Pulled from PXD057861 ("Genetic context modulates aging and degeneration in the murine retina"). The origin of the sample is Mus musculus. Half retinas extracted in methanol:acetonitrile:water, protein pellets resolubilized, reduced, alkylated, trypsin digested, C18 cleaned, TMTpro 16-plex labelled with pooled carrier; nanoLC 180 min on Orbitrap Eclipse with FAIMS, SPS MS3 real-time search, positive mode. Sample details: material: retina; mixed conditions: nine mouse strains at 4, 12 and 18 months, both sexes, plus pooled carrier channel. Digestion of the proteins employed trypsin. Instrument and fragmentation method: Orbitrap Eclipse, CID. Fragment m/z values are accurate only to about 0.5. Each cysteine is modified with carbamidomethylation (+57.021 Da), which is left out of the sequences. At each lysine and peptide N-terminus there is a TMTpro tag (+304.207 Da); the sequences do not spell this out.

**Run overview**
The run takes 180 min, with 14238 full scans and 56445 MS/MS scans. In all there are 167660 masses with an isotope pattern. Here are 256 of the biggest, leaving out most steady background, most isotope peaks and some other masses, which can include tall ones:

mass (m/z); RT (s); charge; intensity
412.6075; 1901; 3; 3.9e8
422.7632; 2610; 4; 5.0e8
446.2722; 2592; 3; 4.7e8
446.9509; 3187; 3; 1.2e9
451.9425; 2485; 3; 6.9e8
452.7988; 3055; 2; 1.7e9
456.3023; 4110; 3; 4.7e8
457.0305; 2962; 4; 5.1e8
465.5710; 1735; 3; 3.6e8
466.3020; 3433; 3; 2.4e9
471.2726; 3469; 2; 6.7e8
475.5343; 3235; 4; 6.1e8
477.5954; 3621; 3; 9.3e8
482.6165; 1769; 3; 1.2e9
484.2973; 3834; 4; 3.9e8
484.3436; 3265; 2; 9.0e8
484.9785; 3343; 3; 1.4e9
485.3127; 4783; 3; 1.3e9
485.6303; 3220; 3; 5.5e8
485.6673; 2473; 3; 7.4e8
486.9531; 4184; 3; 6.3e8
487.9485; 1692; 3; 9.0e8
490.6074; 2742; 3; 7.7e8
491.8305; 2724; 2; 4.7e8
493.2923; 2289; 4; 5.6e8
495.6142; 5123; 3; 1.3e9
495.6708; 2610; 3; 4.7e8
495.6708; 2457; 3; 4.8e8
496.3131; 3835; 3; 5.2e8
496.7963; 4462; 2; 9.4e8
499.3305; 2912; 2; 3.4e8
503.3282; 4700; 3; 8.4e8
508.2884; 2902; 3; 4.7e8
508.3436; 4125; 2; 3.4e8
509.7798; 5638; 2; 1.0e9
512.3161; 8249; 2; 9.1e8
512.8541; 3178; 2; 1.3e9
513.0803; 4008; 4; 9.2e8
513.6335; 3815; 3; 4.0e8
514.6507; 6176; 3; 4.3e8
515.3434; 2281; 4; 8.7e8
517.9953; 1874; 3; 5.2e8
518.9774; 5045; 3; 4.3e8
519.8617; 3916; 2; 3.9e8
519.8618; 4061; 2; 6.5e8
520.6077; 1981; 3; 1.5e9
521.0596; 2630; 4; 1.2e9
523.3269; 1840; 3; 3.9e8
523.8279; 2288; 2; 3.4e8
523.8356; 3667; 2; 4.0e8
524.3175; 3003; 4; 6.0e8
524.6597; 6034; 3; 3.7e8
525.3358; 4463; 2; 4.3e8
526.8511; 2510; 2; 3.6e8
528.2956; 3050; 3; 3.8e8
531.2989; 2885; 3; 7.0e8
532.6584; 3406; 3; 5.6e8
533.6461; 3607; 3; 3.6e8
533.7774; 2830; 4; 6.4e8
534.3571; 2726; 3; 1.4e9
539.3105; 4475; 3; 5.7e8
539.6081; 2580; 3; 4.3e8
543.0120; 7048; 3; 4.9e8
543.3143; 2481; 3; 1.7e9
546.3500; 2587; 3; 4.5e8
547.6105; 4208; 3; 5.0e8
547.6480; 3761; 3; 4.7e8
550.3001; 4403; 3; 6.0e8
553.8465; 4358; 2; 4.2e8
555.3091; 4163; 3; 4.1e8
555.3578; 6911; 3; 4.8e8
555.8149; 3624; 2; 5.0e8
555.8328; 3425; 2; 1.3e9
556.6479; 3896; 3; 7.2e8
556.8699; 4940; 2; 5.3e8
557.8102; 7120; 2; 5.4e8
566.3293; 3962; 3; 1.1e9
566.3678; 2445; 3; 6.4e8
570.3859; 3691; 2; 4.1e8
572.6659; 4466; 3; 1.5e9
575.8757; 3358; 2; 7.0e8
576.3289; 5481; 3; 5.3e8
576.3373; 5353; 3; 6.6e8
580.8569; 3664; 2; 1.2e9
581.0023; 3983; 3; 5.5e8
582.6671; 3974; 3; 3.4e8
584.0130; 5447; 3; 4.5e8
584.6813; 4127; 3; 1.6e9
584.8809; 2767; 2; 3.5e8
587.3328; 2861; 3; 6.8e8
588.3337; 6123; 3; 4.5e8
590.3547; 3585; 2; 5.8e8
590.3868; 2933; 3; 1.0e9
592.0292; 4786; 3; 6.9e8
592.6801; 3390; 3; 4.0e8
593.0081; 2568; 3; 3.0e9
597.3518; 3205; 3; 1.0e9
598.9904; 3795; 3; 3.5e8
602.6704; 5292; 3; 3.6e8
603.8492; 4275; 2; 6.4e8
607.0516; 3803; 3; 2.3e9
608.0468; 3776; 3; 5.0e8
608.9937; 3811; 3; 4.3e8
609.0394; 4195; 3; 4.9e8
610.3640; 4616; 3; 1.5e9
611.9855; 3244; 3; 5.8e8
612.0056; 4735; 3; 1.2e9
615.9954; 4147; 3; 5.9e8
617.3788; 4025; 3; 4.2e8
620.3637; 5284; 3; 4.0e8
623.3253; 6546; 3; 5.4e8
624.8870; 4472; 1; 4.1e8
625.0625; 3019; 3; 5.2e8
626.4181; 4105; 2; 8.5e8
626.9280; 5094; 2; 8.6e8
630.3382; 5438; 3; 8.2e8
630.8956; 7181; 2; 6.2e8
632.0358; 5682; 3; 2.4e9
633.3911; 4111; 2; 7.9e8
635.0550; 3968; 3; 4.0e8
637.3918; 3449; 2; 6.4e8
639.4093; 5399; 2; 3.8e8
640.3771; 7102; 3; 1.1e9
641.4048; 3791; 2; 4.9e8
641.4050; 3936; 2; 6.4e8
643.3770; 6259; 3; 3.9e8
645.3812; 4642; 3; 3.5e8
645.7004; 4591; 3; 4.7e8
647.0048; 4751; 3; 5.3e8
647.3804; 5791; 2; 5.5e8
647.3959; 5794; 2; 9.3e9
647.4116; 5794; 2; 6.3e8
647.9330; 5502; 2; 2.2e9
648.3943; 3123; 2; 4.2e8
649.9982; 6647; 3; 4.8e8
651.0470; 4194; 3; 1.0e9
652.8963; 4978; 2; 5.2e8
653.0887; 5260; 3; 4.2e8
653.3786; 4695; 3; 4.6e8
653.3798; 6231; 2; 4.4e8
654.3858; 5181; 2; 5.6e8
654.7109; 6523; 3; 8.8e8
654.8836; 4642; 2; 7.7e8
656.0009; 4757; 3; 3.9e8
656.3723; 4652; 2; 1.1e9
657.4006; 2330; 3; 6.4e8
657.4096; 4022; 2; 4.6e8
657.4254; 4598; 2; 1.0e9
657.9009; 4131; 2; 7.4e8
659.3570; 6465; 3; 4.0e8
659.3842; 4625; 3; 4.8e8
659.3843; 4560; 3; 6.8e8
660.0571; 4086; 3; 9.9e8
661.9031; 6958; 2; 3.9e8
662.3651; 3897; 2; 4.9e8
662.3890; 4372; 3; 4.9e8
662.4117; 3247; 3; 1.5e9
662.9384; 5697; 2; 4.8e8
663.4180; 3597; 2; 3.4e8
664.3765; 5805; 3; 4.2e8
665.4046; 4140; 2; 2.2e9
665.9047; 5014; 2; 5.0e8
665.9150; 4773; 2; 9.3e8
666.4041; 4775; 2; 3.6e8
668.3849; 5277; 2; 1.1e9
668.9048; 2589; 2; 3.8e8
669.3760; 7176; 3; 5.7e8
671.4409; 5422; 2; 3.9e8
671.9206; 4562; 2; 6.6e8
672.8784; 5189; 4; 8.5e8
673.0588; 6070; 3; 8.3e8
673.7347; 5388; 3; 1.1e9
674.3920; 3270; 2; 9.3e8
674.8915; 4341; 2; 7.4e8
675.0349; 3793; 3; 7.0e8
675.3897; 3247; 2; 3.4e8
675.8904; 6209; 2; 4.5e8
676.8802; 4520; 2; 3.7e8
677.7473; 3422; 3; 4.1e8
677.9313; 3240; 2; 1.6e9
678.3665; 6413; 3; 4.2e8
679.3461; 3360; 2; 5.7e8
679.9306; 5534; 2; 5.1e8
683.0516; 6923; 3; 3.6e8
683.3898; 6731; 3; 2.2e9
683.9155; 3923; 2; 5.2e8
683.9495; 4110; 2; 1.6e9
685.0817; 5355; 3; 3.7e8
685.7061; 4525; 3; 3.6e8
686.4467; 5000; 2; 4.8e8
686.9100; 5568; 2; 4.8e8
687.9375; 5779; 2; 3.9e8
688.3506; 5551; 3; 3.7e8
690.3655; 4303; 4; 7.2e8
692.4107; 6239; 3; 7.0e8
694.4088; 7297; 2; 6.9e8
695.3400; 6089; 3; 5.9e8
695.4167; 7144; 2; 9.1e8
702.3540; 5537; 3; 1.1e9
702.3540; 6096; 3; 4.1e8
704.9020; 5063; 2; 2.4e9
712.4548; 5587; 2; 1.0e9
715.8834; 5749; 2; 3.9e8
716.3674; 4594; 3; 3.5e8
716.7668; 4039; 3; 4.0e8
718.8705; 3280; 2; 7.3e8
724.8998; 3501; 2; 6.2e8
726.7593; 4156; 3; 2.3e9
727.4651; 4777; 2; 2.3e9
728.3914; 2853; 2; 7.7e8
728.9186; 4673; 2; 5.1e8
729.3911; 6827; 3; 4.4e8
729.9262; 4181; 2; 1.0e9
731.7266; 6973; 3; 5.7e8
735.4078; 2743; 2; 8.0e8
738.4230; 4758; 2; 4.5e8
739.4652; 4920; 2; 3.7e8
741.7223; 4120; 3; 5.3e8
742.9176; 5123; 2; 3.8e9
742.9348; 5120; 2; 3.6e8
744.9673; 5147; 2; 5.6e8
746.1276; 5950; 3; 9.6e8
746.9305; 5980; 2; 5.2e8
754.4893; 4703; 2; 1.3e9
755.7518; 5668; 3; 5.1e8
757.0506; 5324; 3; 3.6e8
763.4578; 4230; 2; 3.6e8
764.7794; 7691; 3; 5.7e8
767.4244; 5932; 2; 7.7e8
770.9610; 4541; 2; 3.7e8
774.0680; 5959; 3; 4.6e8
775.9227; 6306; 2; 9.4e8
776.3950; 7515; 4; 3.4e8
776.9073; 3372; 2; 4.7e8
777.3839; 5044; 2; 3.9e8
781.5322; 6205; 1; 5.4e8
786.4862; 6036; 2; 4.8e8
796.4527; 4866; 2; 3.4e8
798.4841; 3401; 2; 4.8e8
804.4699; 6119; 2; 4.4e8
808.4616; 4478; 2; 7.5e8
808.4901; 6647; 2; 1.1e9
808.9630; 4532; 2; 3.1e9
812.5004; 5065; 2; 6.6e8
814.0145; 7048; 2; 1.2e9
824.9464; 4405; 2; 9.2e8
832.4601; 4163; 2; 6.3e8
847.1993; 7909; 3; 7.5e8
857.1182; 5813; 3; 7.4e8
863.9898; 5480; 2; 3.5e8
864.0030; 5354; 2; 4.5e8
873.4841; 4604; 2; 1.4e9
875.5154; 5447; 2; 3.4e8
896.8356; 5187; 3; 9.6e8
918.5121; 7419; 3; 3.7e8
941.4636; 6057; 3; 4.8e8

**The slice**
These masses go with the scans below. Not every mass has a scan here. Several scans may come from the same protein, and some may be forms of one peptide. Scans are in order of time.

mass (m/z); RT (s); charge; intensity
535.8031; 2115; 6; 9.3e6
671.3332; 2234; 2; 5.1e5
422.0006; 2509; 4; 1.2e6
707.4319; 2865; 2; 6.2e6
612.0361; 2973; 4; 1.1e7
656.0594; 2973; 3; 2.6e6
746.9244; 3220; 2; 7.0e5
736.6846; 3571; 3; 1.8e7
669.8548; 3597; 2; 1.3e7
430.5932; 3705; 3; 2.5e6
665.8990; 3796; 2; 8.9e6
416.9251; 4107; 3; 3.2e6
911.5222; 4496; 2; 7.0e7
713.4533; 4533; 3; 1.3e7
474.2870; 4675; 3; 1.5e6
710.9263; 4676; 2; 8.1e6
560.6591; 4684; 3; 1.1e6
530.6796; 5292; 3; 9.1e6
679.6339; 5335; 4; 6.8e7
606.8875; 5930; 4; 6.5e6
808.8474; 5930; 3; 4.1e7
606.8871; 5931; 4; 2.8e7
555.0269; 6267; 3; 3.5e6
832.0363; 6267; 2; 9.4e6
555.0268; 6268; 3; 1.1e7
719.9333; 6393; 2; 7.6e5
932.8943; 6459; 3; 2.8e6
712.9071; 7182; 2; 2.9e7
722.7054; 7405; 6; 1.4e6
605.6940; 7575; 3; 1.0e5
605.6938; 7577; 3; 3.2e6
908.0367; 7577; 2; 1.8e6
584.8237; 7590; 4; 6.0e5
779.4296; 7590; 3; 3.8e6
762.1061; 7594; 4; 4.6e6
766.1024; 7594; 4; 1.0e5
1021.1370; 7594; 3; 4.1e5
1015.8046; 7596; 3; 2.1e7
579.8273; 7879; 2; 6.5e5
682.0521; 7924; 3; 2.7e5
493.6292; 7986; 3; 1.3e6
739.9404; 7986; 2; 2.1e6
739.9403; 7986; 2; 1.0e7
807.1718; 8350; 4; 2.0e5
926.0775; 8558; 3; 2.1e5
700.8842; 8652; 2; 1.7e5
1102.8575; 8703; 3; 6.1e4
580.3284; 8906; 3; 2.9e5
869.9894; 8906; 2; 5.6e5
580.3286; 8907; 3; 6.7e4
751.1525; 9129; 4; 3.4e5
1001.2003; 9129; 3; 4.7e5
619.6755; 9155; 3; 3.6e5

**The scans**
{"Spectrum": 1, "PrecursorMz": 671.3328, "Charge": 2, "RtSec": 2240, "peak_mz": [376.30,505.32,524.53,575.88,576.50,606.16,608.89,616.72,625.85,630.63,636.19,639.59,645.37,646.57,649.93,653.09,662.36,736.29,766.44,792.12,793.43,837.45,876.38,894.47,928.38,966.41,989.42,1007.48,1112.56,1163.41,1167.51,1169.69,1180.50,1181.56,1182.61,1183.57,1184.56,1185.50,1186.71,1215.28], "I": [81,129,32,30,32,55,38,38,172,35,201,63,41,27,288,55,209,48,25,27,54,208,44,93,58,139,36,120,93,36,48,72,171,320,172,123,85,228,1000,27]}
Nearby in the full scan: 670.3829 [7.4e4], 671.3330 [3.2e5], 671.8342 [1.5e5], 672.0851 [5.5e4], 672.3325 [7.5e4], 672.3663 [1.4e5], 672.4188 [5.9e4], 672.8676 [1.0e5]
Labelled peaks: p-H2O++ (662.36); y7+ (837.45); y8+ (966.41); b2+ (505.32); b7+ (1007.48); b6+ (894.47); b1+ (376.30); b5+ (793.43); b4+ (736.29); b8+ (1167.51); b6-H2O+ (876.38); b7-H2O+ (989.42); b3+ (576.50); y6+ (766.44)
Proposed sequence: AEACGTLCR 99%
From: Ral GTPase-activating protein subunit beta (Ralgapb, Q8BQZ4)

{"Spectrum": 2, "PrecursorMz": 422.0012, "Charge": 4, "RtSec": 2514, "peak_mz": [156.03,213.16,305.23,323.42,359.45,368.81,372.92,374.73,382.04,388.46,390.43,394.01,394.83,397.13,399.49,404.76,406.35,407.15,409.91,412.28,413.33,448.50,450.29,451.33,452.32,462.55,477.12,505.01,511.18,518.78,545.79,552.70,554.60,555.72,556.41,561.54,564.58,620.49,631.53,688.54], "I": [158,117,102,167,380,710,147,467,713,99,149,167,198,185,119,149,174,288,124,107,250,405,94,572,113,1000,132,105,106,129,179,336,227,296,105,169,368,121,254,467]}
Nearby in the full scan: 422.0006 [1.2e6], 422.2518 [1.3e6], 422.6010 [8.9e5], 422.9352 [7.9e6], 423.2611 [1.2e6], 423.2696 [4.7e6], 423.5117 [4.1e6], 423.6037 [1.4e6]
Labelled peaks: b5++ (462.55); y4++ (382.04); y1+ (451.33); b7+++ (374.73); y2+ (564.58); y7++ (554.60); b7++ (561.54); b4++ (394.01); y1+ M+1 (452.32); y5++ (450.29)
Proposed sequence: LCHAHPTLK 75%
From: Acyl-coenzyme A thioesterase 11 (Acot11, Q8VHQ9), if the peptide is right

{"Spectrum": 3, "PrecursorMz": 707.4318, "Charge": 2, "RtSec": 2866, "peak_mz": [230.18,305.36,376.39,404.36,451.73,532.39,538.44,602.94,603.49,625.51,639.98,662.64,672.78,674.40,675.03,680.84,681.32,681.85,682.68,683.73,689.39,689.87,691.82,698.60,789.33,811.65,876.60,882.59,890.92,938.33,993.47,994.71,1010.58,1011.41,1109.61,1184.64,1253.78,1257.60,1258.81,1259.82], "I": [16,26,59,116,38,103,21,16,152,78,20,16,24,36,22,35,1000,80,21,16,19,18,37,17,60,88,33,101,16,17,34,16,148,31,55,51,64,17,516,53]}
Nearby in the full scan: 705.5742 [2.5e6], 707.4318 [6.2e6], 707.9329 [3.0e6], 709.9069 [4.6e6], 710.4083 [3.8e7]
Labelled peaks: b3+ (603.49); y7+ (1010.58); b1+ (404.36); b2+ (532.39); y6+ (882.59); y5+ (811.65); y3+ (625.51); a1+ (376.39); b6+ (876.60); y7+ M+1 (1011.41); y2+ (538.44)
Proposed sequence: VQAVSSSK 99%
From: Histone H1.1 (H1-1, P43275)

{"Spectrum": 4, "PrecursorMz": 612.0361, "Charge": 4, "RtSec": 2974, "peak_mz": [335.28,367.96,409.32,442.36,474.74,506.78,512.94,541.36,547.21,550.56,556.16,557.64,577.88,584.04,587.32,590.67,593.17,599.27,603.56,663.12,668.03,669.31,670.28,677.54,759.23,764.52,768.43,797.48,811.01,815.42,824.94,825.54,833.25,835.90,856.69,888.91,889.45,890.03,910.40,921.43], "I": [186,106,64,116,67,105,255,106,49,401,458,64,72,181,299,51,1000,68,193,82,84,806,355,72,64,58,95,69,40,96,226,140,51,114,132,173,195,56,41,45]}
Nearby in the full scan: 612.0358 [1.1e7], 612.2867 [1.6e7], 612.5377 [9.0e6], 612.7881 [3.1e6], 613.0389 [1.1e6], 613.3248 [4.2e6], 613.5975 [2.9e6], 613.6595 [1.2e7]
Labelled peaks: b12+++ (593.17); y5+ (669.31); y9++ (556.16); b11+++ (550.56); y5+ M+1 (670.28); y8++ (512.94); b11++ (824.94); y5++ (335.28); b12++ (888.91); y14++ (856.69); b1+ (442.36); b3++ (367.96); b10++ (768.43); b8++ (668.03); y6+ (797.48); b7++ (599.27); y3+ (409.32); y7+ (910.40)
Proposed sequence: HYECSTDHSNLQPYFSR 99%
From: Gamma-crystallin F (Crygf, Q9CXV3) (or a close relative)

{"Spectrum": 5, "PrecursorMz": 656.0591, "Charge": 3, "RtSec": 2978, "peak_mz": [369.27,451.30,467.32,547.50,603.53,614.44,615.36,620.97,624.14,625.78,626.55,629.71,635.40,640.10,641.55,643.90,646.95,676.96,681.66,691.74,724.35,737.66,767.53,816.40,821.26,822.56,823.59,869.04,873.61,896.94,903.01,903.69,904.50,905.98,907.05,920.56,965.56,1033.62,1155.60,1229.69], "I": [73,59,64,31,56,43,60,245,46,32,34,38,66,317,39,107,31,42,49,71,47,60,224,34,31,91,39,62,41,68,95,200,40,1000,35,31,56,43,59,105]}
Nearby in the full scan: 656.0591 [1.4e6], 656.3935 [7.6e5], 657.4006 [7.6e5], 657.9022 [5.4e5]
Labelled peaks: a3+ (905.98); y8+ (1229.69); b1++ (369.27); b3++ (467.32); b1+ (737.66); y8++ (615.36); y1+ (451.30); y2+ (614.44); y6+ (1033.62); b7++ (676.96); y5+ (873.61); y4+ (816.40); b6++ (626.55); b4++ (547.50)
Proposed sequence: KPVCGTTYK 99%
From: Caprin-1 (Caprin1, Q60865)

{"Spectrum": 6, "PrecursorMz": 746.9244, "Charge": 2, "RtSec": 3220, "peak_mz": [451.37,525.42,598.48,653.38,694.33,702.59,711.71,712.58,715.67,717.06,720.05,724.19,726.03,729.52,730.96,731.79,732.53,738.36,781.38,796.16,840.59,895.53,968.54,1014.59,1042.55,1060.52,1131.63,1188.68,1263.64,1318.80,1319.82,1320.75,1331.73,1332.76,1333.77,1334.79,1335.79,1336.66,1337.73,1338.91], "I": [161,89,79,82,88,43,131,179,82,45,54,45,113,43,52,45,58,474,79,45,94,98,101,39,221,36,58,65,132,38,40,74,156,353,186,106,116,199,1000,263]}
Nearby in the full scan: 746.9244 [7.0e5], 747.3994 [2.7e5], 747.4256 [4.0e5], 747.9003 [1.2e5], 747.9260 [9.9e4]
Labelled peaks: p-H2O++ (738.36); b6+ (1042.55); y3+ (712.58); y1+ (451.37); y5+ (968.54); b5+ (895.53); y4+ (840.59); b2+ (525.42); b3+ (653.38); b4+ (781.38); y2+ (598.48); y6+ (1131.63); a6+ (1014.59)
Proposed sequence: GYQQNFK 99%
From: Caprin-1 (Caprin1, Q60865)

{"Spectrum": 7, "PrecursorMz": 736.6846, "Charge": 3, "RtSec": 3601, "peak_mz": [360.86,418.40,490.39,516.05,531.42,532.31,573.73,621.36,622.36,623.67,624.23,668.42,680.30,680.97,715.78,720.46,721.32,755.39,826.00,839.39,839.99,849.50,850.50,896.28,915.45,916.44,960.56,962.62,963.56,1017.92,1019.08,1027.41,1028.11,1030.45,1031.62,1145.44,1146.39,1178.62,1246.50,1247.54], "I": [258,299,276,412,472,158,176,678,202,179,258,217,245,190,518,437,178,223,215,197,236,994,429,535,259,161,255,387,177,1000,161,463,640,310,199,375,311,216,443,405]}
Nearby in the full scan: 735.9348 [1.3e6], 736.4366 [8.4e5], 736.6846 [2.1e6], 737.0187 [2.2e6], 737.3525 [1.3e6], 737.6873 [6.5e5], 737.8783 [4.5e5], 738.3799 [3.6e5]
Labelled peaks: b15++ (1017.92); b5+ (849.50); b3+ (621.36); b13++ (896.28); y4+ (531.42); y10+ (1246.50); b4+ (720.46); b5+ M+1 (850.50); y8++ (516.05); y10+ M+1 (1247.54); b6+ (962.62); y9+ (1145.44); y9+ M+1 (1146.39); y8+ (1030.45); y3+ (418.40); b2+ (490.39); y7+ (915.45); b4++ (360.86); y10++ (624.23); y11++ (680.30); y6+ (755.39); y5+ (668.42); b8+ (1178.62); b3+ M+1 (622.36); y8+ M+1 (1031.62); b12++ (839.39); b4+ M+1 (721.32); b6+ M+1 (963.56); y14+++ or y9++ (573.73); y7+ M+1 (916.44); y4+ M+1 (532.31)
Proposed sequence: GQMVEITDDCSHLQDR 99%
From: Gamma-crystallin F (Crygf, Q9CXV3) (or a close relative)

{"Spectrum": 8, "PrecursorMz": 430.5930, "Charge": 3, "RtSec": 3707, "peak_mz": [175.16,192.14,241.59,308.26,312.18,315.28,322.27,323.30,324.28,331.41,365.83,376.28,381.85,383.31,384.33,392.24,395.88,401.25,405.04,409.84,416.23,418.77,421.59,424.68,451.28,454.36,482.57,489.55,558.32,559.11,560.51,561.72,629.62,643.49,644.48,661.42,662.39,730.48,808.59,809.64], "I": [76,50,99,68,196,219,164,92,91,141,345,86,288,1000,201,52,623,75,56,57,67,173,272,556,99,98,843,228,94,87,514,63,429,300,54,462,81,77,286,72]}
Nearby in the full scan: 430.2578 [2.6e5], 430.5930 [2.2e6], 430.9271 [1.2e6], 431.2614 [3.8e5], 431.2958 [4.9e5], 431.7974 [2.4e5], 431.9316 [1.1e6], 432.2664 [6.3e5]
Labelled peaks: y3+ (383.31); y4+ (482.57); b5-H2O++ (395.88); p-H2O+++ (424.68); b3+ (560.51); b4+ (661.42); y5+ (629.62); y6++ (365.83); b5+ (808.59); b2+ (489.55); y5++ (315.28); y3+ M+1 (384.33); y2+ (312.18); b4-H2O++ (322.27); b4++ (331.41); y4++ (241.59); b6++ (454.36); b8++ (558.32); b1+ (376.28); b4+ M+1 (662.39); y6+ (730.48); y1+ (175.16); y7++ (401.25); b5+ M+1 (809.64); b5++ (405.04); y7-H2O++ (392.24); y3++ (192.14)
Proposed sequence: ALATFVAHR 99%
From: Acyl-coenzyme A thioesterase 11 (Acot11, Q8VHQ9)

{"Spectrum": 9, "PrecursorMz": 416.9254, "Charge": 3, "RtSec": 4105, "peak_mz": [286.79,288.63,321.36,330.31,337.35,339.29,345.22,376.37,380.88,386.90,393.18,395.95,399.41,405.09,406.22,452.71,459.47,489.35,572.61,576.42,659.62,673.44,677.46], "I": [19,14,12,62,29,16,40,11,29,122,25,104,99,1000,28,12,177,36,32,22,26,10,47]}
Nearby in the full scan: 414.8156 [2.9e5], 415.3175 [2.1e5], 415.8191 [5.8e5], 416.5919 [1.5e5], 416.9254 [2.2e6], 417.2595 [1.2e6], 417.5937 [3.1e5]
Labelled peaks: y4+ (459.47); b5-H2O++ (386.90); b5++ (395.95); b4-H2O++ (330.31); b4+ (677.46); y3+ (345.22); b2+ (489.35); y6++ (337.35); y7++ (380.88); b3+ (576.42); y6+ (673.44)
Proposed sequence: AISTLNGLR 99%
From: ELAV-like protein 1 (Elavl1, P70372)

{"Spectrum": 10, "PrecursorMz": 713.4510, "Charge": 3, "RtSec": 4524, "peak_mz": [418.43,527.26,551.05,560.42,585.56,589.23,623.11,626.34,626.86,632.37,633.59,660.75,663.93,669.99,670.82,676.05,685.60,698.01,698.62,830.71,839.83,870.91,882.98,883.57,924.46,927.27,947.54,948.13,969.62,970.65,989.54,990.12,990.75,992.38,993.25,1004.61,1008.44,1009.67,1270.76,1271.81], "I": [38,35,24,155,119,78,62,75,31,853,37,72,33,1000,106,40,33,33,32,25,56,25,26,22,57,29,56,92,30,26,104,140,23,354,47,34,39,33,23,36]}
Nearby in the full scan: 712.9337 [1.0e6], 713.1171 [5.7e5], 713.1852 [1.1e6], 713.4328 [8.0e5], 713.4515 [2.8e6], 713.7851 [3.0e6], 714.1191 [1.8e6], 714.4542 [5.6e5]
Labelled peaks: b10+++ (632.37); y5+ (560.42); b2++ (585.56); b8++ (839.83); b10++ (947.54); b5++ (698.01); y10+ (969.62); b9++ (882.98)
Proposed sequence: KKPAGPSVSELI 90%
From: Histone H1.1 (H1-1, P43275)

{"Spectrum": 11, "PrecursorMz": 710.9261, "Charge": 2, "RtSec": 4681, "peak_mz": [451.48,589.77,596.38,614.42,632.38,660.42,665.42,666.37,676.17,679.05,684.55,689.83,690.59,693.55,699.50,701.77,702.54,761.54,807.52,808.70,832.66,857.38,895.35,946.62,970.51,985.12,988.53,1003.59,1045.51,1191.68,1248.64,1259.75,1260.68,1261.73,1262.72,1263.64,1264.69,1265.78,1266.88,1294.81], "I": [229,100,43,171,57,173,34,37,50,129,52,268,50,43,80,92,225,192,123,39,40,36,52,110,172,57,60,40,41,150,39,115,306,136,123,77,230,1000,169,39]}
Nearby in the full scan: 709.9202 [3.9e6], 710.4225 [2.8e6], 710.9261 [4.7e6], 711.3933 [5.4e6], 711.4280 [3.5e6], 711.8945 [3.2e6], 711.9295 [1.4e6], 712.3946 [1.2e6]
Labelled peaks: y1+ (451.48); y3+ (761.54); b4+ (660.42); b6+ (970.51); y2+ (614.42); b5+ (807.52); y5+ (946.62); p-H2O++ (701.77); a4+ (632.38); y2-H2O+ (596.38); y4+ (832.66); b5+ M+1 (808.70)
Proposed sequence: GLNAFYK 99%
From: Solute carrier family 25 member 3 (Slc25a3, Q8VEM8)

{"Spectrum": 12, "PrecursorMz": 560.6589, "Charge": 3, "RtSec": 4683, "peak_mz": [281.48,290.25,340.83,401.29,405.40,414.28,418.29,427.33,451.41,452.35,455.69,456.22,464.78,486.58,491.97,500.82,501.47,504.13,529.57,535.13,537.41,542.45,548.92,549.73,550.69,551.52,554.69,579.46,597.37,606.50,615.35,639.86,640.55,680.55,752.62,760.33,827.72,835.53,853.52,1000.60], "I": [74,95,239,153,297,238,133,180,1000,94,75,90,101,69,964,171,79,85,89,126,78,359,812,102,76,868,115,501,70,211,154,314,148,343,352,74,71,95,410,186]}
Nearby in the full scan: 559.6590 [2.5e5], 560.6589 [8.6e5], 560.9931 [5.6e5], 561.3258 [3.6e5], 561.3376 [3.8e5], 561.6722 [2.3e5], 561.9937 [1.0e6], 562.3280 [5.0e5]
Labelled peaks: y1+ (451.41); b6-H2O++ (491.97); b7++ (551.52); y2+ (579.46); b5+ (853.52); b7-H2O++ (542.45); b4+ (752.62); y3+ (680.55); y4-H2O++ (405.40); y3++ (340.83); y4++ (414.28); b8-H2O++ (606.50); b6+ (1000.60); b5++ (427.33); b6++ (500.82); b8++ (615.35); b5-H2O++ (418.29); p-H2O+++ (554.69); y5++ (464.78); b5-H2O+ (835.53); y2++ (290.25); y1+ M+1 (452.35); y4+ (827.72)
Proposed sequence: NYGLTFTQK 99%
From: Non-selective voltage-gated ion channel VDAC3 (Vdac3, Q60931)

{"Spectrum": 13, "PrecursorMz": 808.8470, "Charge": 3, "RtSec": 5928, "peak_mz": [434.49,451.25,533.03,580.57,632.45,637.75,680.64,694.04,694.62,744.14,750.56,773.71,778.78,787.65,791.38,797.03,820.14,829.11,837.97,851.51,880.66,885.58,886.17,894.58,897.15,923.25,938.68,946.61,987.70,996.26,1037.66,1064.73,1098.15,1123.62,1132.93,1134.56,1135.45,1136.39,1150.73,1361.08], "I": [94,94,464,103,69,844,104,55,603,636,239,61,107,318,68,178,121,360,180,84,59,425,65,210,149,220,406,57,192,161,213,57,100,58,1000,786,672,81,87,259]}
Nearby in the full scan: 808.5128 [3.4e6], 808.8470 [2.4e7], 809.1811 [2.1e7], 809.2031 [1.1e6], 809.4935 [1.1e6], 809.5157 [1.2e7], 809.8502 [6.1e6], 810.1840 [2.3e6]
Labelled peaks: y3+ or b6++ (637.75); b8++ (744.14); b7++ (694.62); b4++ (533.03); y6+ (938.68); b10-H2O++ (829.11); b9++ (787.65); y10+ (1361.08); y4+ (750.56); b12++ (923.25); y7+ (1037.66); b11++ (894.58); b10++ (837.97); y13++ (996.26); y11++ (897.15); b9-H2O++ (778.78); y2+ (580.57); b1+ or y1-NH3+ (434.49); y1+ (451.25); y8+ (1150.73); y5+ (851.51); b4+ (1064.73); y12++ (946.61)
Proposed sequence: EVVKPLLVSTLGEK 99%
From: Methyl-CpG-binding protein 2 (Mecp2, Q9Z2D6)

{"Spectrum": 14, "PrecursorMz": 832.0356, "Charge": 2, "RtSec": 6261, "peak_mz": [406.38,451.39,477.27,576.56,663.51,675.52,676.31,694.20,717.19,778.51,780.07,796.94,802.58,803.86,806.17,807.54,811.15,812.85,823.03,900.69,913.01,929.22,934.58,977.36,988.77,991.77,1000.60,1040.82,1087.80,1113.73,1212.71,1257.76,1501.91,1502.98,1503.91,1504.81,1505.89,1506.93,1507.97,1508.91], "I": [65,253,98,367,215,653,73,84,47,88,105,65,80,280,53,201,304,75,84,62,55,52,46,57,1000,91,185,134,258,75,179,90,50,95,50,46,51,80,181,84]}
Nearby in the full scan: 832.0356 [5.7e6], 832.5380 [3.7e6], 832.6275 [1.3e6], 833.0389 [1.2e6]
Labelled peaks: y6+ (988.77); b4+ (675.52); b3+ (576.56); y7+ (1087.80); y1+ (451.39); y3+ (663.51); b7+ (1000.60); b9+ (1212.71); b2+ (477.27); y9+ (1257.76); y4+ (778.51); p-H2O++ (823.03); b8+ (1113.73); b1+ (406.38)
Proposed sequence: TAVVPLDLVK 99%
From: Solute carrier family 25 member 3 (Slc25a3, Q8VEM8)

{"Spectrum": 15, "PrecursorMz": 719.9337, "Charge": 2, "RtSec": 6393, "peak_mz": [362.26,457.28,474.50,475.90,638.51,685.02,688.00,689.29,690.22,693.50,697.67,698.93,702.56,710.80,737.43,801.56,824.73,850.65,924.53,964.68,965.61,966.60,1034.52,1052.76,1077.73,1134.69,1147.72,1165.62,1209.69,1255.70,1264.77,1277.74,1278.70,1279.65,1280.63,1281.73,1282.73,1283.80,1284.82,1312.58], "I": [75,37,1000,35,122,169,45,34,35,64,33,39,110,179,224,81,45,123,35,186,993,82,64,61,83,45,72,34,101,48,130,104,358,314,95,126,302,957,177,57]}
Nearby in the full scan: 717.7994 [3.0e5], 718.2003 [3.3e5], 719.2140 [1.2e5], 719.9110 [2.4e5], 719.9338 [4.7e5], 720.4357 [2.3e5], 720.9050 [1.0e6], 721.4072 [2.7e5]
Labelled peaks: y4+ (474.50); b6+ (965.61); b4+ (737.43); y8+ (964.68); p-H2O++ (710.80); b9+ (1264.77); b5+ (850.65); b3+ (638.51); y6+ (702.56); y9+ (1077.73); b6+ M+1 (966.60); y7+ (801.56); b1+ (362.26); b8-H2O+ (1147.72); b7-H2O+ (1034.52); b7+ (1052.76); b8+ (1165.62)
Proposed sequence: GLYVIDSIVR 99%
From: SR-related and CTD-associated factor 8 (Scaf8, Q6DID3) (or a close relative)

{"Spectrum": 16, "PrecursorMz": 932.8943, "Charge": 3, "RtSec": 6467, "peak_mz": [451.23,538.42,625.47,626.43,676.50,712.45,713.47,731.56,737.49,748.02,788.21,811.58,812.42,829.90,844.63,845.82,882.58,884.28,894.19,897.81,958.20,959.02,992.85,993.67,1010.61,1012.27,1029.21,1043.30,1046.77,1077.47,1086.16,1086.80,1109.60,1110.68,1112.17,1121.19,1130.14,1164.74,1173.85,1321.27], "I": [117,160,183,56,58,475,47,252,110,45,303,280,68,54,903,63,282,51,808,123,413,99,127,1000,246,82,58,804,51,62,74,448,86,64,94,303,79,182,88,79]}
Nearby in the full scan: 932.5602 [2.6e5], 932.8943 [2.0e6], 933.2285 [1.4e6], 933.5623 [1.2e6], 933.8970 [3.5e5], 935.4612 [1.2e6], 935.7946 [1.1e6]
Relative to scan 3, this peptide measures about 1382.81 Da heavier. Recurring here: that scan's y2+, y3+, y5+, y6+ and y7+.
Labelled peaks: b14++ (993.67); b11++ (844.63); b12++ (894.19); b15++ (1043.30); y4+ (712.45); b16++ (1086.80); b13++ (958.20); b10++ (788.21); b17-H2O++ (1121.19); y6+ (882.58); y5+ (811.58); b9++ (731.56); y7+ (1010.61); y3+ (625.47); b18-H2O++ (1164.74); y2+ (538.42); y1+ (451.23); b1+ (737.49); b18++ (1173.85); y8+ (1109.60); b17++ (1130.14); y5+ M+1 (812.42); y8+ M+1 (1110.68); y3+ M+1 (626.43); y4+ M+1 (713.47)
Proposed sequence: KPAGPSVSELIVQAVSSSK 99%
From: Histone H1.1 (H1-1, P43275)

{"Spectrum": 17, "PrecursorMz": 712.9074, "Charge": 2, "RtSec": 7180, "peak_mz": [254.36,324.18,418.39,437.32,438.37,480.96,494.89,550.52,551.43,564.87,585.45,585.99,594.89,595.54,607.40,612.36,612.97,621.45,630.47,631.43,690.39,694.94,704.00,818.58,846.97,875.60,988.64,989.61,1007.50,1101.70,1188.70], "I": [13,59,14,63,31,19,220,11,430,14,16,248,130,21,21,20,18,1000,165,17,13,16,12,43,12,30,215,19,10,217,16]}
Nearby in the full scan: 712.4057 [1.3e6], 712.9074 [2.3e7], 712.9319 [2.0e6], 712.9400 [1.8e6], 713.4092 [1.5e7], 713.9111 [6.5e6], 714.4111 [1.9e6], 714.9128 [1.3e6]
Labelled peaks: b8+ (1101.70); b7+ (988.64); y4+ (437.32); y3+ (324.18); b5+ (818.58); b6+ (875.60); y6+ (607.40); b1+ (418.39)
Proposed sequence: LGNTQGIISAF 99%
From: ATP synthase peripheral stalk subunit OSCP, mitochondrial (Atp5po, Q9DB20)

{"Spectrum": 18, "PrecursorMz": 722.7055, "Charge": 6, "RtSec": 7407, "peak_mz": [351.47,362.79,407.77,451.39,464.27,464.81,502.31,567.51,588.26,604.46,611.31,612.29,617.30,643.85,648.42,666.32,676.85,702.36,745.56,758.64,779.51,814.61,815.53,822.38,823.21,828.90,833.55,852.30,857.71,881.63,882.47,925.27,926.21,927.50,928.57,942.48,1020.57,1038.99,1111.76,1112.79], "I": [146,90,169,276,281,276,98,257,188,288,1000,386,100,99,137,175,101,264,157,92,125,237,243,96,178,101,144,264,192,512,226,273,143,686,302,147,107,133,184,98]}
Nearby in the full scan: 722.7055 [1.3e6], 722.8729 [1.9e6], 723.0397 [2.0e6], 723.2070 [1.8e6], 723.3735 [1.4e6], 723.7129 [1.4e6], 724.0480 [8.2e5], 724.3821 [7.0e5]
Labelled peaks: y2+ (611.31); b6+ (927.50); y13++ (881.63); y2+ M+1 (612.29); b6+ M+1 (928.57); b3+ (604.46); y1+ (451.39); y14++ (925.27); b5+ (814.61); b8+ (1111.76); b8+ M+1 (1112.79); y3++ (362.79)
Proposed sequence: APMPLLPSPPPPEPESSEDPISPPEPQDLSSSICK 90%
From: Methyl-CpG-binding protein 2 (Mecp2, Q9Z2D6)

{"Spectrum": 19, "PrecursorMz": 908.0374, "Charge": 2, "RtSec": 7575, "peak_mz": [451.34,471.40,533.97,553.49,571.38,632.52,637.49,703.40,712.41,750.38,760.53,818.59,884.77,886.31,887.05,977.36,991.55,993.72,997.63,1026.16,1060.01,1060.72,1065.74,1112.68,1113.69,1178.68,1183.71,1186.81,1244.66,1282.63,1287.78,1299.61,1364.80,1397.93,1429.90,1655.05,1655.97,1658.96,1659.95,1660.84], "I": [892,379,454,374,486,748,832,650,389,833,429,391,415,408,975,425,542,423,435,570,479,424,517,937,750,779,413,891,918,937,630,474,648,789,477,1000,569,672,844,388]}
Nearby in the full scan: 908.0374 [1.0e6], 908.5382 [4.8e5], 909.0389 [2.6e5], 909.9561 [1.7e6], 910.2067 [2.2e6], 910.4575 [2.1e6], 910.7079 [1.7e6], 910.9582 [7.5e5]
Labelled peaks: y7+ (1112.68); y9+ (1282.63); y1+ (451.34); y3+ (750.38); y2+ (637.49); y10+ (1397.93); b9+ (1178.68); y7+ M+1 (1113.69); b3+ (632.52); b4+ (703.40); b10+ (1364.80); b8+ (1065.74); b5+ (760.53); y8+ (1183.71)
Proposed sequence: IDVAGFSALWK 99%
From: Peflin (Pef1, Q8BFY6)

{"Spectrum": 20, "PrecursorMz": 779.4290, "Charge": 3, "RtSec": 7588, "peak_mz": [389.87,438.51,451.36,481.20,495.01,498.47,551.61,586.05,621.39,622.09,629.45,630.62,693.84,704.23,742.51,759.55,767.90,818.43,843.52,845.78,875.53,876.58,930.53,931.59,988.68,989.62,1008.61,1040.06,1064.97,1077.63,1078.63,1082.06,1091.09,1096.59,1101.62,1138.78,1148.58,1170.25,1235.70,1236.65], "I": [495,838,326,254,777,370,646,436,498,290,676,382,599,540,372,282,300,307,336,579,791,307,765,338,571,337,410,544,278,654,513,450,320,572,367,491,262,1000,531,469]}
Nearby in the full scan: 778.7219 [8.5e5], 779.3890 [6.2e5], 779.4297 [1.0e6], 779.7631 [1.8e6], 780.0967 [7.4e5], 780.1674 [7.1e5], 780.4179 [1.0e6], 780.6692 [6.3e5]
Compared with scan 17, the neutral mass is about 911.46 Da heavier. Shared peaks include scan 17's b6+ and b7+. Shifted by that mass: scan 17's y3+ to 1235.70 (y11+ here).
Labelled peaks: b6+ (875.53); y8+ (930.53); y5+ (629.45); y9+ (1077.63); b7+ (988.68); b11++ (704.23); y11+ (1235.70); y9+ M+1 (1078.63); b10-H2O++ or y17+++ (621.39); y11+ M+1 (1236.65); b18++ (1082.06); b9-H2O++ (586.05); y6+ (742.51); y4+ (498.47); b7+ M+1 (989.62); y7+ (843.52); b6+ M+1 (876.58); y10+ (1148.58); y4-NH3+ (481.20)
Proposed sequence: LGNTQGIISAFSTIMSVHR 99%
From: ATP synthase peripheral stalk subunit OSCP, mitochondrial (Atp5po, Q9DB20)

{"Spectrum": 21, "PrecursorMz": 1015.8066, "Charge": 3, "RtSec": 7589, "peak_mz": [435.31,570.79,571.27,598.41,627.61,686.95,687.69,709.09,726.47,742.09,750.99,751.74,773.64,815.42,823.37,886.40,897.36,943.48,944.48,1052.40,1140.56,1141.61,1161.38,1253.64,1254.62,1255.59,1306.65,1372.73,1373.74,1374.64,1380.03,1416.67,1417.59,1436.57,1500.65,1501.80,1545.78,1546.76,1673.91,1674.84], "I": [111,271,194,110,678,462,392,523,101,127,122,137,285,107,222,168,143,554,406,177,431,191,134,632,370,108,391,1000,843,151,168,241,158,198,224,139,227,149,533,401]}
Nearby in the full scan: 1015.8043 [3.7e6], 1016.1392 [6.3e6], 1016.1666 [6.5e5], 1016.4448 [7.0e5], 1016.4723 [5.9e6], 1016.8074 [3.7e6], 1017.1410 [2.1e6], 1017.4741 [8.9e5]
Labelled peaks: y11+ (1372.73); y11+ M+1 (1373.74); b8++ (627.61); b8+ (1253.64); y7+ (943.48); b11+ (1673.91); b9++ (709.09); y11++ (686.95); b7+ (1140.56); y7+ M+1 (944.48); b11+ M+1 (1674.84); b8+ M+1 (1254.62); b10++ (773.64); b7++ (570.79); b9+ (1416.67); b10+ (1545.78); y12+ (1500.65); b5+ (823.37); b21++ (1436.57); b7+ M+1 (1141.61); b15++ (1052.40); y6+ (886.40); b20++ (1380.03); b9+ M+1 (1417.59); b10+ M+1 (1546.76); y14++ (897.36); y12+ M+1 (1501.80); y9+ (1161.38); y12++ (750.99); y3+ (435.31); y4+ (598.41); y13++ (815.42); y5+ (726.47)
Proposed sequence: VDSGCWMLYEQPNFAGCQYFLR 99%
From: Gamma-crystallin F (Crygf, Q9CXV3) (or a close relative)

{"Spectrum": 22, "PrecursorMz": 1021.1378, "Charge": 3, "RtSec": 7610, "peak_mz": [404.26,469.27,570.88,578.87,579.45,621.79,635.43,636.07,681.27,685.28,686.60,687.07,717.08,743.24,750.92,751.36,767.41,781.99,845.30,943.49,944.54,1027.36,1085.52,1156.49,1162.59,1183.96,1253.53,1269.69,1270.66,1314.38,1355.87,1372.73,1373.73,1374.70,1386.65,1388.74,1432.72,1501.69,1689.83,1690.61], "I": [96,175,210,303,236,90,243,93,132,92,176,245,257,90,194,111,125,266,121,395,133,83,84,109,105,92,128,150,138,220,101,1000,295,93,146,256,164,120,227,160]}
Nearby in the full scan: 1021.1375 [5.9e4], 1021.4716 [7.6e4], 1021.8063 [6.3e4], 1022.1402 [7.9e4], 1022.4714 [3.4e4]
Against scan 21, this peptide measures about 15.99 Da heavier. Recurring here: scan 21's y7+, y11+, y11++ and y12++. Shifted by that mass, divided by the ion's charge: that scan's b7+ to 1156.49, b7++ to 578.87, b8+ to 1269.69, b9+ to 1432.72, b9++ to 717.08.
Labelled peaks: y11+ (1372.73); y7+ (943.49); b7++ (578.87); y11+ M+1 (1373.73); b9++ (717.08); y11++ (687.07); a4+ or b8++ (635.43); b11+ (1689.83); b19++ (1314.38); y12++ (750.92); b9+ (1432.72); b8+ (1269.69); b8+ M+1 (1270.66); y7+ M+1 (944.54); b11++ (845.30); b7+ (1156.49); b1+ (404.26); y16++ (1027.36)
Proposed sequence: VDSGCWM(ox)LYEQPNFAGCQYFLR 90%
From: Gamma-crystallin F (Crygf, Q9CXV3) (or a close relative)

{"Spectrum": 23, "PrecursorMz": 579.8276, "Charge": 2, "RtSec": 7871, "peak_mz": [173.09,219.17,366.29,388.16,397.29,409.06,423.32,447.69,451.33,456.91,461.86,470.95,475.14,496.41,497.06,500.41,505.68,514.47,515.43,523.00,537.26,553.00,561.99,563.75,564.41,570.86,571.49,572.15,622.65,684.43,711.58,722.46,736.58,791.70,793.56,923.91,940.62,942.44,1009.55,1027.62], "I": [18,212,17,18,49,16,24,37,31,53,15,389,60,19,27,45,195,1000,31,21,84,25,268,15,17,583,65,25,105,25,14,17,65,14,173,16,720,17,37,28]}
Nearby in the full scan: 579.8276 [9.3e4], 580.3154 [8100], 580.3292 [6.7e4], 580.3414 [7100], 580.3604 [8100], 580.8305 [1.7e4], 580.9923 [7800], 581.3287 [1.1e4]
Labelled peaks: b6+ (940.62); p-H2O++ (570.86); y2+ (219.17); b5+ (793.56); b3+ (622.65); y5+ (537.26); b4+ (736.58); b7-H2O+ (1009.55); b7+ (1027.62); y6+ (684.43); y4+ (423.32); y3+ (366.29)
Proposed sequence: GIFNGFSI 99%
From: Solute carrier family 25 member 3 (Slc25a3, Q8VEM8)

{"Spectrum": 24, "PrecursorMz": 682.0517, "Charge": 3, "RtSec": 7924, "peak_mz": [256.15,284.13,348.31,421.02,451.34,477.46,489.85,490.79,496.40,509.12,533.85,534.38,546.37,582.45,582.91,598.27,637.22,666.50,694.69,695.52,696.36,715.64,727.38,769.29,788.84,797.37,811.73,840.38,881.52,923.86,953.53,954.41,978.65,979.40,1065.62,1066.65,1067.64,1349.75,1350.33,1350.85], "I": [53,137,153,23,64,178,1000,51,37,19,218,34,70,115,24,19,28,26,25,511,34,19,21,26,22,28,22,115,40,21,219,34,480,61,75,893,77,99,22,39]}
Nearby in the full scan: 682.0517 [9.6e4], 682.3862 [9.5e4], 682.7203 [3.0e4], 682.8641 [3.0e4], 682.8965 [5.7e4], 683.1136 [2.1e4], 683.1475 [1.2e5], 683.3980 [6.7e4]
Labelled peaks: y5++ (489.85); b7+ (1066.65); y3+ (695.52); y5+ (978.65); b6+ (953.53); b7++ (533.85); b6++ (477.46); y3++ (348.31); b5+ (840.38); b8++ (582.45); b9+ (1349.75); b7+ M+1 (1067.64); y6++ (546.37); y1+ (451.34); y4+ (881.52); y3+ M+1 (696.36); b6+ M+1 (954.41); b11++ (797.37); b9-H2O++ (666.50)
Proposed sequence: GEYDALLPWPFK 99%
From: TNF receptor-associated factor 3 (Traf3, Q60803)

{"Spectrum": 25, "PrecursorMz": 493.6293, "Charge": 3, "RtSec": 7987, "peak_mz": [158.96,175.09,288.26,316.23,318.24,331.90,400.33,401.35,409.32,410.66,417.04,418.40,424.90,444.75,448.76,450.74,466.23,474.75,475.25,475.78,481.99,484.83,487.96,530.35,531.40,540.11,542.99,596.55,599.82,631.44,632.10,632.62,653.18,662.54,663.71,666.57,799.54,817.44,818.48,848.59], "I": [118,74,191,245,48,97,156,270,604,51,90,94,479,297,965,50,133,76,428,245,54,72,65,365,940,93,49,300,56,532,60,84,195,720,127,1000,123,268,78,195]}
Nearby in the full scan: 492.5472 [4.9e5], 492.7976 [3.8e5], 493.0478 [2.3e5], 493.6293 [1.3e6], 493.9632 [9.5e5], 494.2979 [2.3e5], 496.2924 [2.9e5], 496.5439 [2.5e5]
Labelled peaks: b2+ or y8++ (531.40); b3+ (662.54); y6++ (409.32); y5+ (631.44); b4++ (424.90); y4+ (530.35); b7++ (596.55); y3+ (401.35); y6+ (817.44); b5++ (475.78); y5++ (316.23); b4+ (848.59); b8++ (653.18); y2+ (288.26); y6-H2O++ (400.33); b3+ M+1 (663.71); y6-H2O+ (799.54); b3++ (331.90); b1+ (418.40); b6++ (540.11); y6+ M+1 (818.48); y7++ (474.75); y1+ (175.09); p-H2O+++ (487.96)
Proposed sequence: ILMWTELIR 99%
From: NADH dehydrogenase [ubiquinone] iron-sulfur protein 8, mitochondrial (Ndufs8, Q8K3J1)

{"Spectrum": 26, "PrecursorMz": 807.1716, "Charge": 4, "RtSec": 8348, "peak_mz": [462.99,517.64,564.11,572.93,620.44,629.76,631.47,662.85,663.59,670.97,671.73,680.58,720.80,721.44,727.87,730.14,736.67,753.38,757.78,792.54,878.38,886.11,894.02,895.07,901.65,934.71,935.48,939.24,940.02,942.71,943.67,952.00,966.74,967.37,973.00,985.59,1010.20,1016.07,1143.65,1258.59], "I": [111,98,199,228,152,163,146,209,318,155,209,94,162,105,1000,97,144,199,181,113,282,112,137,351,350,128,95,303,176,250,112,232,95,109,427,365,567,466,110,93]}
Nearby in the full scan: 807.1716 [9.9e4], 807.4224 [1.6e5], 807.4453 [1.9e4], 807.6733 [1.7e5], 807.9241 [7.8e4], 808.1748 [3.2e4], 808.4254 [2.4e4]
Labelled peaks: -
Proposed sequence: no peptide assigned

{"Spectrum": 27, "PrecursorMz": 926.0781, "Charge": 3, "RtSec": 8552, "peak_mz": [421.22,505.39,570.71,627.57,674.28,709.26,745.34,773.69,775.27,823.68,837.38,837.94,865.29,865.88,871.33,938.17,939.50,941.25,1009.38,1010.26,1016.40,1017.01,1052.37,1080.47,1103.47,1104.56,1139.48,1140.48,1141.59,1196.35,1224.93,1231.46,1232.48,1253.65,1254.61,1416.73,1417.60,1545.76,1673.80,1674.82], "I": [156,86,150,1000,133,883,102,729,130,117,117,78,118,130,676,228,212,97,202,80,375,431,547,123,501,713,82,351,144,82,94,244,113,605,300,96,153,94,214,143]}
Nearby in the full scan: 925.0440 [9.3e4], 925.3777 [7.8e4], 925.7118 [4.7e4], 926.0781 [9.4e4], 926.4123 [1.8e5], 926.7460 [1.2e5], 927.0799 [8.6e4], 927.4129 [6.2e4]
Relative to scan 21, the neutral mass is about 269.19 Da lighter. Recurring here: scan 21's b7+, b8+, b8++, b9+, b10+, b10++, b11+ and b15++. Moved by the same mass: that scan's y7+ to 674.28 (y5+ here), y11+ to 1103.47 (y9+ here), y12+ to 1231.46 (y10+ here).
Labelled peaks: b8++ (627.57); b10++ (773.69); b8+ (1253.65); b15++ (1052.37); y9+ (1103.47); b14++ (1016.40); b7+ (1140.48); b8+ M+1 (1254.61); y10+ (1231.46); b11+ (1673.80); b6+ (1009.38); b7+ M+1 (1141.59); b11+ M+1 (1674.82); y5+ (674.28); b16++ (1080.47); b11++ (837.38); y10+ M+1 (1232.48); y6+ (745.34); b9+ (1416.73); b10+ (1545.76); b18++ (1224.93); b6++ (505.39); b6+ M+1 (1010.26)
Proposed sequence: VDSGCWMLYEQPNFAGCQYF 90%
From: Gamma-crystallin F (Crygf, Q9CXV3) (or a close relative)

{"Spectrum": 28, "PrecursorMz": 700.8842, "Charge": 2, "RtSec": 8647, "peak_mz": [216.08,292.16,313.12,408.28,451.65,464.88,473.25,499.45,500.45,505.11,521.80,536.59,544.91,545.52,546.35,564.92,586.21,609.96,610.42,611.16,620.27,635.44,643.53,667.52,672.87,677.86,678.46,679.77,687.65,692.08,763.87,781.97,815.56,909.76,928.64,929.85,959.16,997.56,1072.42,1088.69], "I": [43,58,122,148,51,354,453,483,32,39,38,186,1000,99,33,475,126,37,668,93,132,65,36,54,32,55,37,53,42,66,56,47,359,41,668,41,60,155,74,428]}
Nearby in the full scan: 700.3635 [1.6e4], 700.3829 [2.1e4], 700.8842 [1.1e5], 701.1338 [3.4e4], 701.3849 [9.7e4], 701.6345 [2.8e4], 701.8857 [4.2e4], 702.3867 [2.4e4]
Labelled peaks: b6+ (928.64); y3+ (473.25); b7+ (1088.69); b5+ (815.56); y8+ (997.56); y4+ (586.21); y2+ (313.12); p-H2O++ (692.08)
Proposed sequence: VANLLLCMY 99%
From: Ragulator complex protein LAMTOR2 (Lamtor2, Q9JHS3)

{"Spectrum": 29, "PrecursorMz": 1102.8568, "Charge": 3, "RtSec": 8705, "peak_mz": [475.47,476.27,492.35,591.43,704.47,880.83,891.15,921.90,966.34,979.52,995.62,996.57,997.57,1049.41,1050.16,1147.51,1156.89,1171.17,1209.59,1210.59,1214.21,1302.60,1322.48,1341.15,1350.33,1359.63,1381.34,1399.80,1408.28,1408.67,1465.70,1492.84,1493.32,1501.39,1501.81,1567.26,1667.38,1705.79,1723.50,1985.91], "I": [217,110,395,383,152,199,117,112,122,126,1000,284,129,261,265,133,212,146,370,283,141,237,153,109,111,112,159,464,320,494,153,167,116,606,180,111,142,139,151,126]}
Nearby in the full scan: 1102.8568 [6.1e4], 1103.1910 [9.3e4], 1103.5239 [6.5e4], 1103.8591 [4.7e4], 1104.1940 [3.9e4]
Labelled peaks: b6+ (995.62); b23++ (1501.39); y3+ (492.35); y4+ (591.43); y9+ (1209.59); b22++ (1408.28); b6+ M+1 (996.57); y9+ M+1 (1210.59); b16++ (1049.41); b2+ (475.47); y19++ (1156.89); b5+ (880.83); b10+ (1465.70); y10+ (1322.48); y5+ (704.47); b18++ (1171.17); y20++ (1214.21); y19-H2O++ (1147.51); y7+ (966.34); b13++ (891.15); y15++ (921.90)
Proposed sequence: AVYELDPEDESNNGFINEDFIVWMR 90%
From: Cell cycle control protein 50A (Tmem30a, Q8VEK0)

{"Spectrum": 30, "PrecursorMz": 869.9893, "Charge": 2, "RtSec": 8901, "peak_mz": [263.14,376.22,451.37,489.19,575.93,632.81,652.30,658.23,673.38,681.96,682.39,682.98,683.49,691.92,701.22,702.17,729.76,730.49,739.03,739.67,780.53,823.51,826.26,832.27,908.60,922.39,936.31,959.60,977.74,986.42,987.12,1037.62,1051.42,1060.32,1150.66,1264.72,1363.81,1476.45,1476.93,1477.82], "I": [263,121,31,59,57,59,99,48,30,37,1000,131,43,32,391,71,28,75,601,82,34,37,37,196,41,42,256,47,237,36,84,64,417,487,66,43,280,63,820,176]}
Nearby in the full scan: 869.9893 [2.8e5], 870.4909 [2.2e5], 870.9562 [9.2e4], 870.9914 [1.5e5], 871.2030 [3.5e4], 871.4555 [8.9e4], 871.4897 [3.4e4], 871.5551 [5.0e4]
Labelled peaks: b11+ (1476.93); b10+ (1363.81); y2+ (263.14); b11+ M+1 (1477.82); y3+ (376.22); b8+ (1150.66); b7+ (1037.62); y9+ (959.60); b9+ (1264.72); b6+ (908.60); b4+ (780.53)
Proposed sequence: YQALGAELNVLPF 99%
From: Cytosolic 10-formyltetrahydrofolate dehydrogenase (Aldh1l1, Q8R0Y6)

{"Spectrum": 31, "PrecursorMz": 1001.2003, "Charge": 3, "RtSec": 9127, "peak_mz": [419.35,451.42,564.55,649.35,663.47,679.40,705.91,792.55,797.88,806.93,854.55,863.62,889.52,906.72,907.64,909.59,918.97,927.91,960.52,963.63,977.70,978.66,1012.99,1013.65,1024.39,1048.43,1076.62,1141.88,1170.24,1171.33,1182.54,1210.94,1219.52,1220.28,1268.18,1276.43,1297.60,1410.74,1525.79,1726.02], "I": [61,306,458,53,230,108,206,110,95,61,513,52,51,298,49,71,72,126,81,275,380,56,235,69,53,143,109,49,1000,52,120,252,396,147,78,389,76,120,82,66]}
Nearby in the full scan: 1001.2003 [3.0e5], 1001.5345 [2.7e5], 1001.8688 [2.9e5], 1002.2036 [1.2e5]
Labelled peaks: b19++ (1170.24); b13-H2O++ (854.55); y2+ (564.55); b20++ (1219.52); b21++ (1276.43); y6+ (977.70); y1+ (451.42); y5+ (906.72); b15++ (963.63); b20-H2O++ (1210.94); b16++ (1012.99); y3+ (663.47); b10++ (705.91); b17++ (1048.43); b14++ (927.91); b10+ (1410.74); b8+ (1182.54); y4+ (792.55); y7+ (1076.62); b3+ (679.40); b12-H2O++ (797.88); b11+ (1525.79); y6-NH3+ (960.52); b9+ (1297.60); b14-H2O++ (918.97); b5+ (909.59); b13+ (1726.02); b1+ (419.35); b12++ (806.93); y6+ M+1 (978.66); b9++ (649.35); b6+ (1024.39); b13++ (863.62); y5-NH3+ (889.52); y5+ M+1 (907.64)
Proposed sequence: NFLTEDSADLDSIEAVANEVLK 99%
From: Laminin subunit beta-1 (Lamb1, P02469)

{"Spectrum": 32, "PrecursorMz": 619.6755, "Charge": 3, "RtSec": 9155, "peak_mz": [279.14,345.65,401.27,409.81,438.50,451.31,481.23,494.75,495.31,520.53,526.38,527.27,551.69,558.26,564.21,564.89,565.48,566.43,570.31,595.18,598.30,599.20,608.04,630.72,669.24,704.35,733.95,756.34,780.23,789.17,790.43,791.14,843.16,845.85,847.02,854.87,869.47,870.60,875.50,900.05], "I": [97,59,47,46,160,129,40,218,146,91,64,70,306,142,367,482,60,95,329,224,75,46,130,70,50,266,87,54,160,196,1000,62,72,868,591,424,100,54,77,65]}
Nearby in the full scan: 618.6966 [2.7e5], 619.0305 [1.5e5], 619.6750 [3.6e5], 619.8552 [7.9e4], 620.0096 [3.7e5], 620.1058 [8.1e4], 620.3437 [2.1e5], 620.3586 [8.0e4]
Against scan 17, the neutral mass is about 432.20 Da heavier. The peaks in common include that scan's b6+. Moved by the same mass: that scan's y3+ to 756.34 (y7+ here), y4+ to 869.47 (y8+ here).
Labelled peaks: b14++ (854.87); b8++ (551.69); b11++ (704.35); b9++ (595.18); b7++ (494.75); b13-H2O++ (789.17); b6++ (438.50); y4+ (451.31); y8+ (869.47); b6+ (875.50); y5+ (598.30); y7+ (756.34); y8+ M+1 (870.60); y6+ (669.24)
Proposed sequence: LGNTQGIISAFSTIM 90%
From: ATP synthase peripheral stalk subunit OSCP, mitochondrial (Atp5po, Q9DB20)

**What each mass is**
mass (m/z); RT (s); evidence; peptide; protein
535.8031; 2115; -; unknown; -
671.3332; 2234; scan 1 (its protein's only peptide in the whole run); AEACGTLCR; Ralgapb (rests on one peptide)
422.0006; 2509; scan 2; LCHAHPTLK (uncertain); Acot11, if the peptide is right
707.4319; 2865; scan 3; VQAVSSSK; H1-1
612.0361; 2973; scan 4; HYECSTDHSNLQPYFSR; Crygf (or a close relative)
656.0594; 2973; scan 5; KPVCGTTYK; Caprin1
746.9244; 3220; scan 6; GYQQNFK; Caprin1
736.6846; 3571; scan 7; GQMVEITDDCSHLQDR; Crygf (or a close relative)
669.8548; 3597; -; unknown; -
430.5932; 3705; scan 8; ALATFVAHR; Acot11
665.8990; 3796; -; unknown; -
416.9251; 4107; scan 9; AISTLNGLR; Elavl1
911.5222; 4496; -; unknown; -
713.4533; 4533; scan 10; KKPAGPSVSELI; H1-1
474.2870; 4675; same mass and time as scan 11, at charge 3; GLNAFYK; Slc25a3
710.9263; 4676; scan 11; GLNAFYK; Slc25a3
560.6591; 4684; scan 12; NYGLTFTQK; Vdac3
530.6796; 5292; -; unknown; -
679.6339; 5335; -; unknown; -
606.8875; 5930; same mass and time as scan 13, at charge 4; EVVKPLLVSTLGEK; Mecp2
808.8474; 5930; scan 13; EVVKPLLVSTLGEK; Mecp2
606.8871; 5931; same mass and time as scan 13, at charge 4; EVVKPLLVSTLGEK; Mecp2
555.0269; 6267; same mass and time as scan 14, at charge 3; TAVVPLDLVK; Slc25a3
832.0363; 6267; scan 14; TAVVPLDLVK; Slc25a3
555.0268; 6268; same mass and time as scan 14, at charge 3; TAVVPLDLVK; Slc25a3
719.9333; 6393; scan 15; GLYVIDSIVR; Scaf8 (or a close relative)
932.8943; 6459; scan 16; KPAGPSVSELIVQAVSSSK; H1-1
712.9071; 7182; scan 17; LGNTQGIISAF; Atp5po
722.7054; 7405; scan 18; APMPLLPSPPPPEPESSEDPISPPEPQDLSSSICK; Mecp2
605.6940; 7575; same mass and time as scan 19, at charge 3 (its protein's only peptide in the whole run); IDVAGFSALWK; Pef1 (rests on one peptide)
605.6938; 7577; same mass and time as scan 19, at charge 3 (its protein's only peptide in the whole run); IDVAGFSALWK; Pef1 (rests on one peptide)
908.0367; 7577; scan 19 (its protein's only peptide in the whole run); IDVAGFSALWK; Pef1 (rests on one peptide)
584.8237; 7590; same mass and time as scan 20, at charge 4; LGNTQGIISAFSTIMSVHR; Atp5po
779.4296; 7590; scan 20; LGNTQGIISAFSTIMSVHR; Atp5po
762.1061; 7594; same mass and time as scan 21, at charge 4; VDSGCWMLYEQPNFAGCQYFLR; Crygf (or a close relative)
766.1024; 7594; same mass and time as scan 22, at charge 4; VDSGCWM(ox)LYEQPNFAGCQYFLR; Crygf (or a close relative)
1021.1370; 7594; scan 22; VDSGCWM(ox)LYEQPNFAGCQYFLR; Crygf (or a close relative)
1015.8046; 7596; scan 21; VDSGCWMLYEQPNFAGCQYFLR; Crygf (or a close relative)
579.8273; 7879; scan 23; GIFNGFSI; Slc25a3
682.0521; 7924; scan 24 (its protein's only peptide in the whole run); GEYDALLPWPFK; Traf3 (rests on one peptide)
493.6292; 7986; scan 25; ILMWTELIR; Ndufs8
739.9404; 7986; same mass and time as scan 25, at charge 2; ILMWTELIR; Ndufs8
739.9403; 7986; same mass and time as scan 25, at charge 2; ILMWTELIR; Ndufs8
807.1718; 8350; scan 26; unknown; -
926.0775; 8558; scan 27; VDSGCWMLYEQPNFAGCQYF; Crygf (or a close relative)
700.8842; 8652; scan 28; VANLLLCMY; Lamtor2
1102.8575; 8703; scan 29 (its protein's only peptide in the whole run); AVYELDPEDESNNGFINEDFIVWMR; Tmem30a (rests on one peptide)
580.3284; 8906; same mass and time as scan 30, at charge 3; YQALGAELNVLPF; Aldh1l1
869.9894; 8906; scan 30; YQALGAELNVLPF; Aldh1l1
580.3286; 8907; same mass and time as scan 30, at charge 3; YQALGAELNVLPF; Aldh1l1
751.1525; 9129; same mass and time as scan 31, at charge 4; NFLTEDSADLDSIEAVANEVLK; Lamb1
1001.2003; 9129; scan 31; NFLTEDSADLDSIEAVANEVLK; Lamb1
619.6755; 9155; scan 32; LGNTQGIISAFSTIM; Atp5po

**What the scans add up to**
- Scans 3, 10 and 16: 3 peptides of Histone H1.1 (H1-1, P43275). These scans cover residues 35-54 of its 213 residues.
- Scans 4, 7, 21, 22 and 27: 4 peptides of Gamma-crystallin F (Crygf, Q9CXV3). These scans cover residues 16-32, 38-59 and 100-115 of its 174 residues. Each could also come from a close relative.
- Scans 5 and 6: 2 peptides of Caprin-1 (Caprin1, Q60865). These scans cover residues 221-229 and 667-673 of its 707 residues.
- Scans 11, 14 and 23: 3 peptides of Solute carrier family 25 member 3 (Slc25a3, Q8VEM8). These scans cover residues 76-85, 97-104 and 207-213 of its 357 residues.
- Scans 13 and 18: 2 peptides of Methyl-CpG-binding protein 2 (Mecp2, Q9Z2D6). These scans cover residues 318-331 and 378-412 of its 484 residues.
- Scans 17, 20 and 32: 3 peptides of ATP synthase peripheral stalk subunit OSCP, mitochondrial (Atp5po, Q9DB20). These scans cover residues 118-136 of its 213 residues.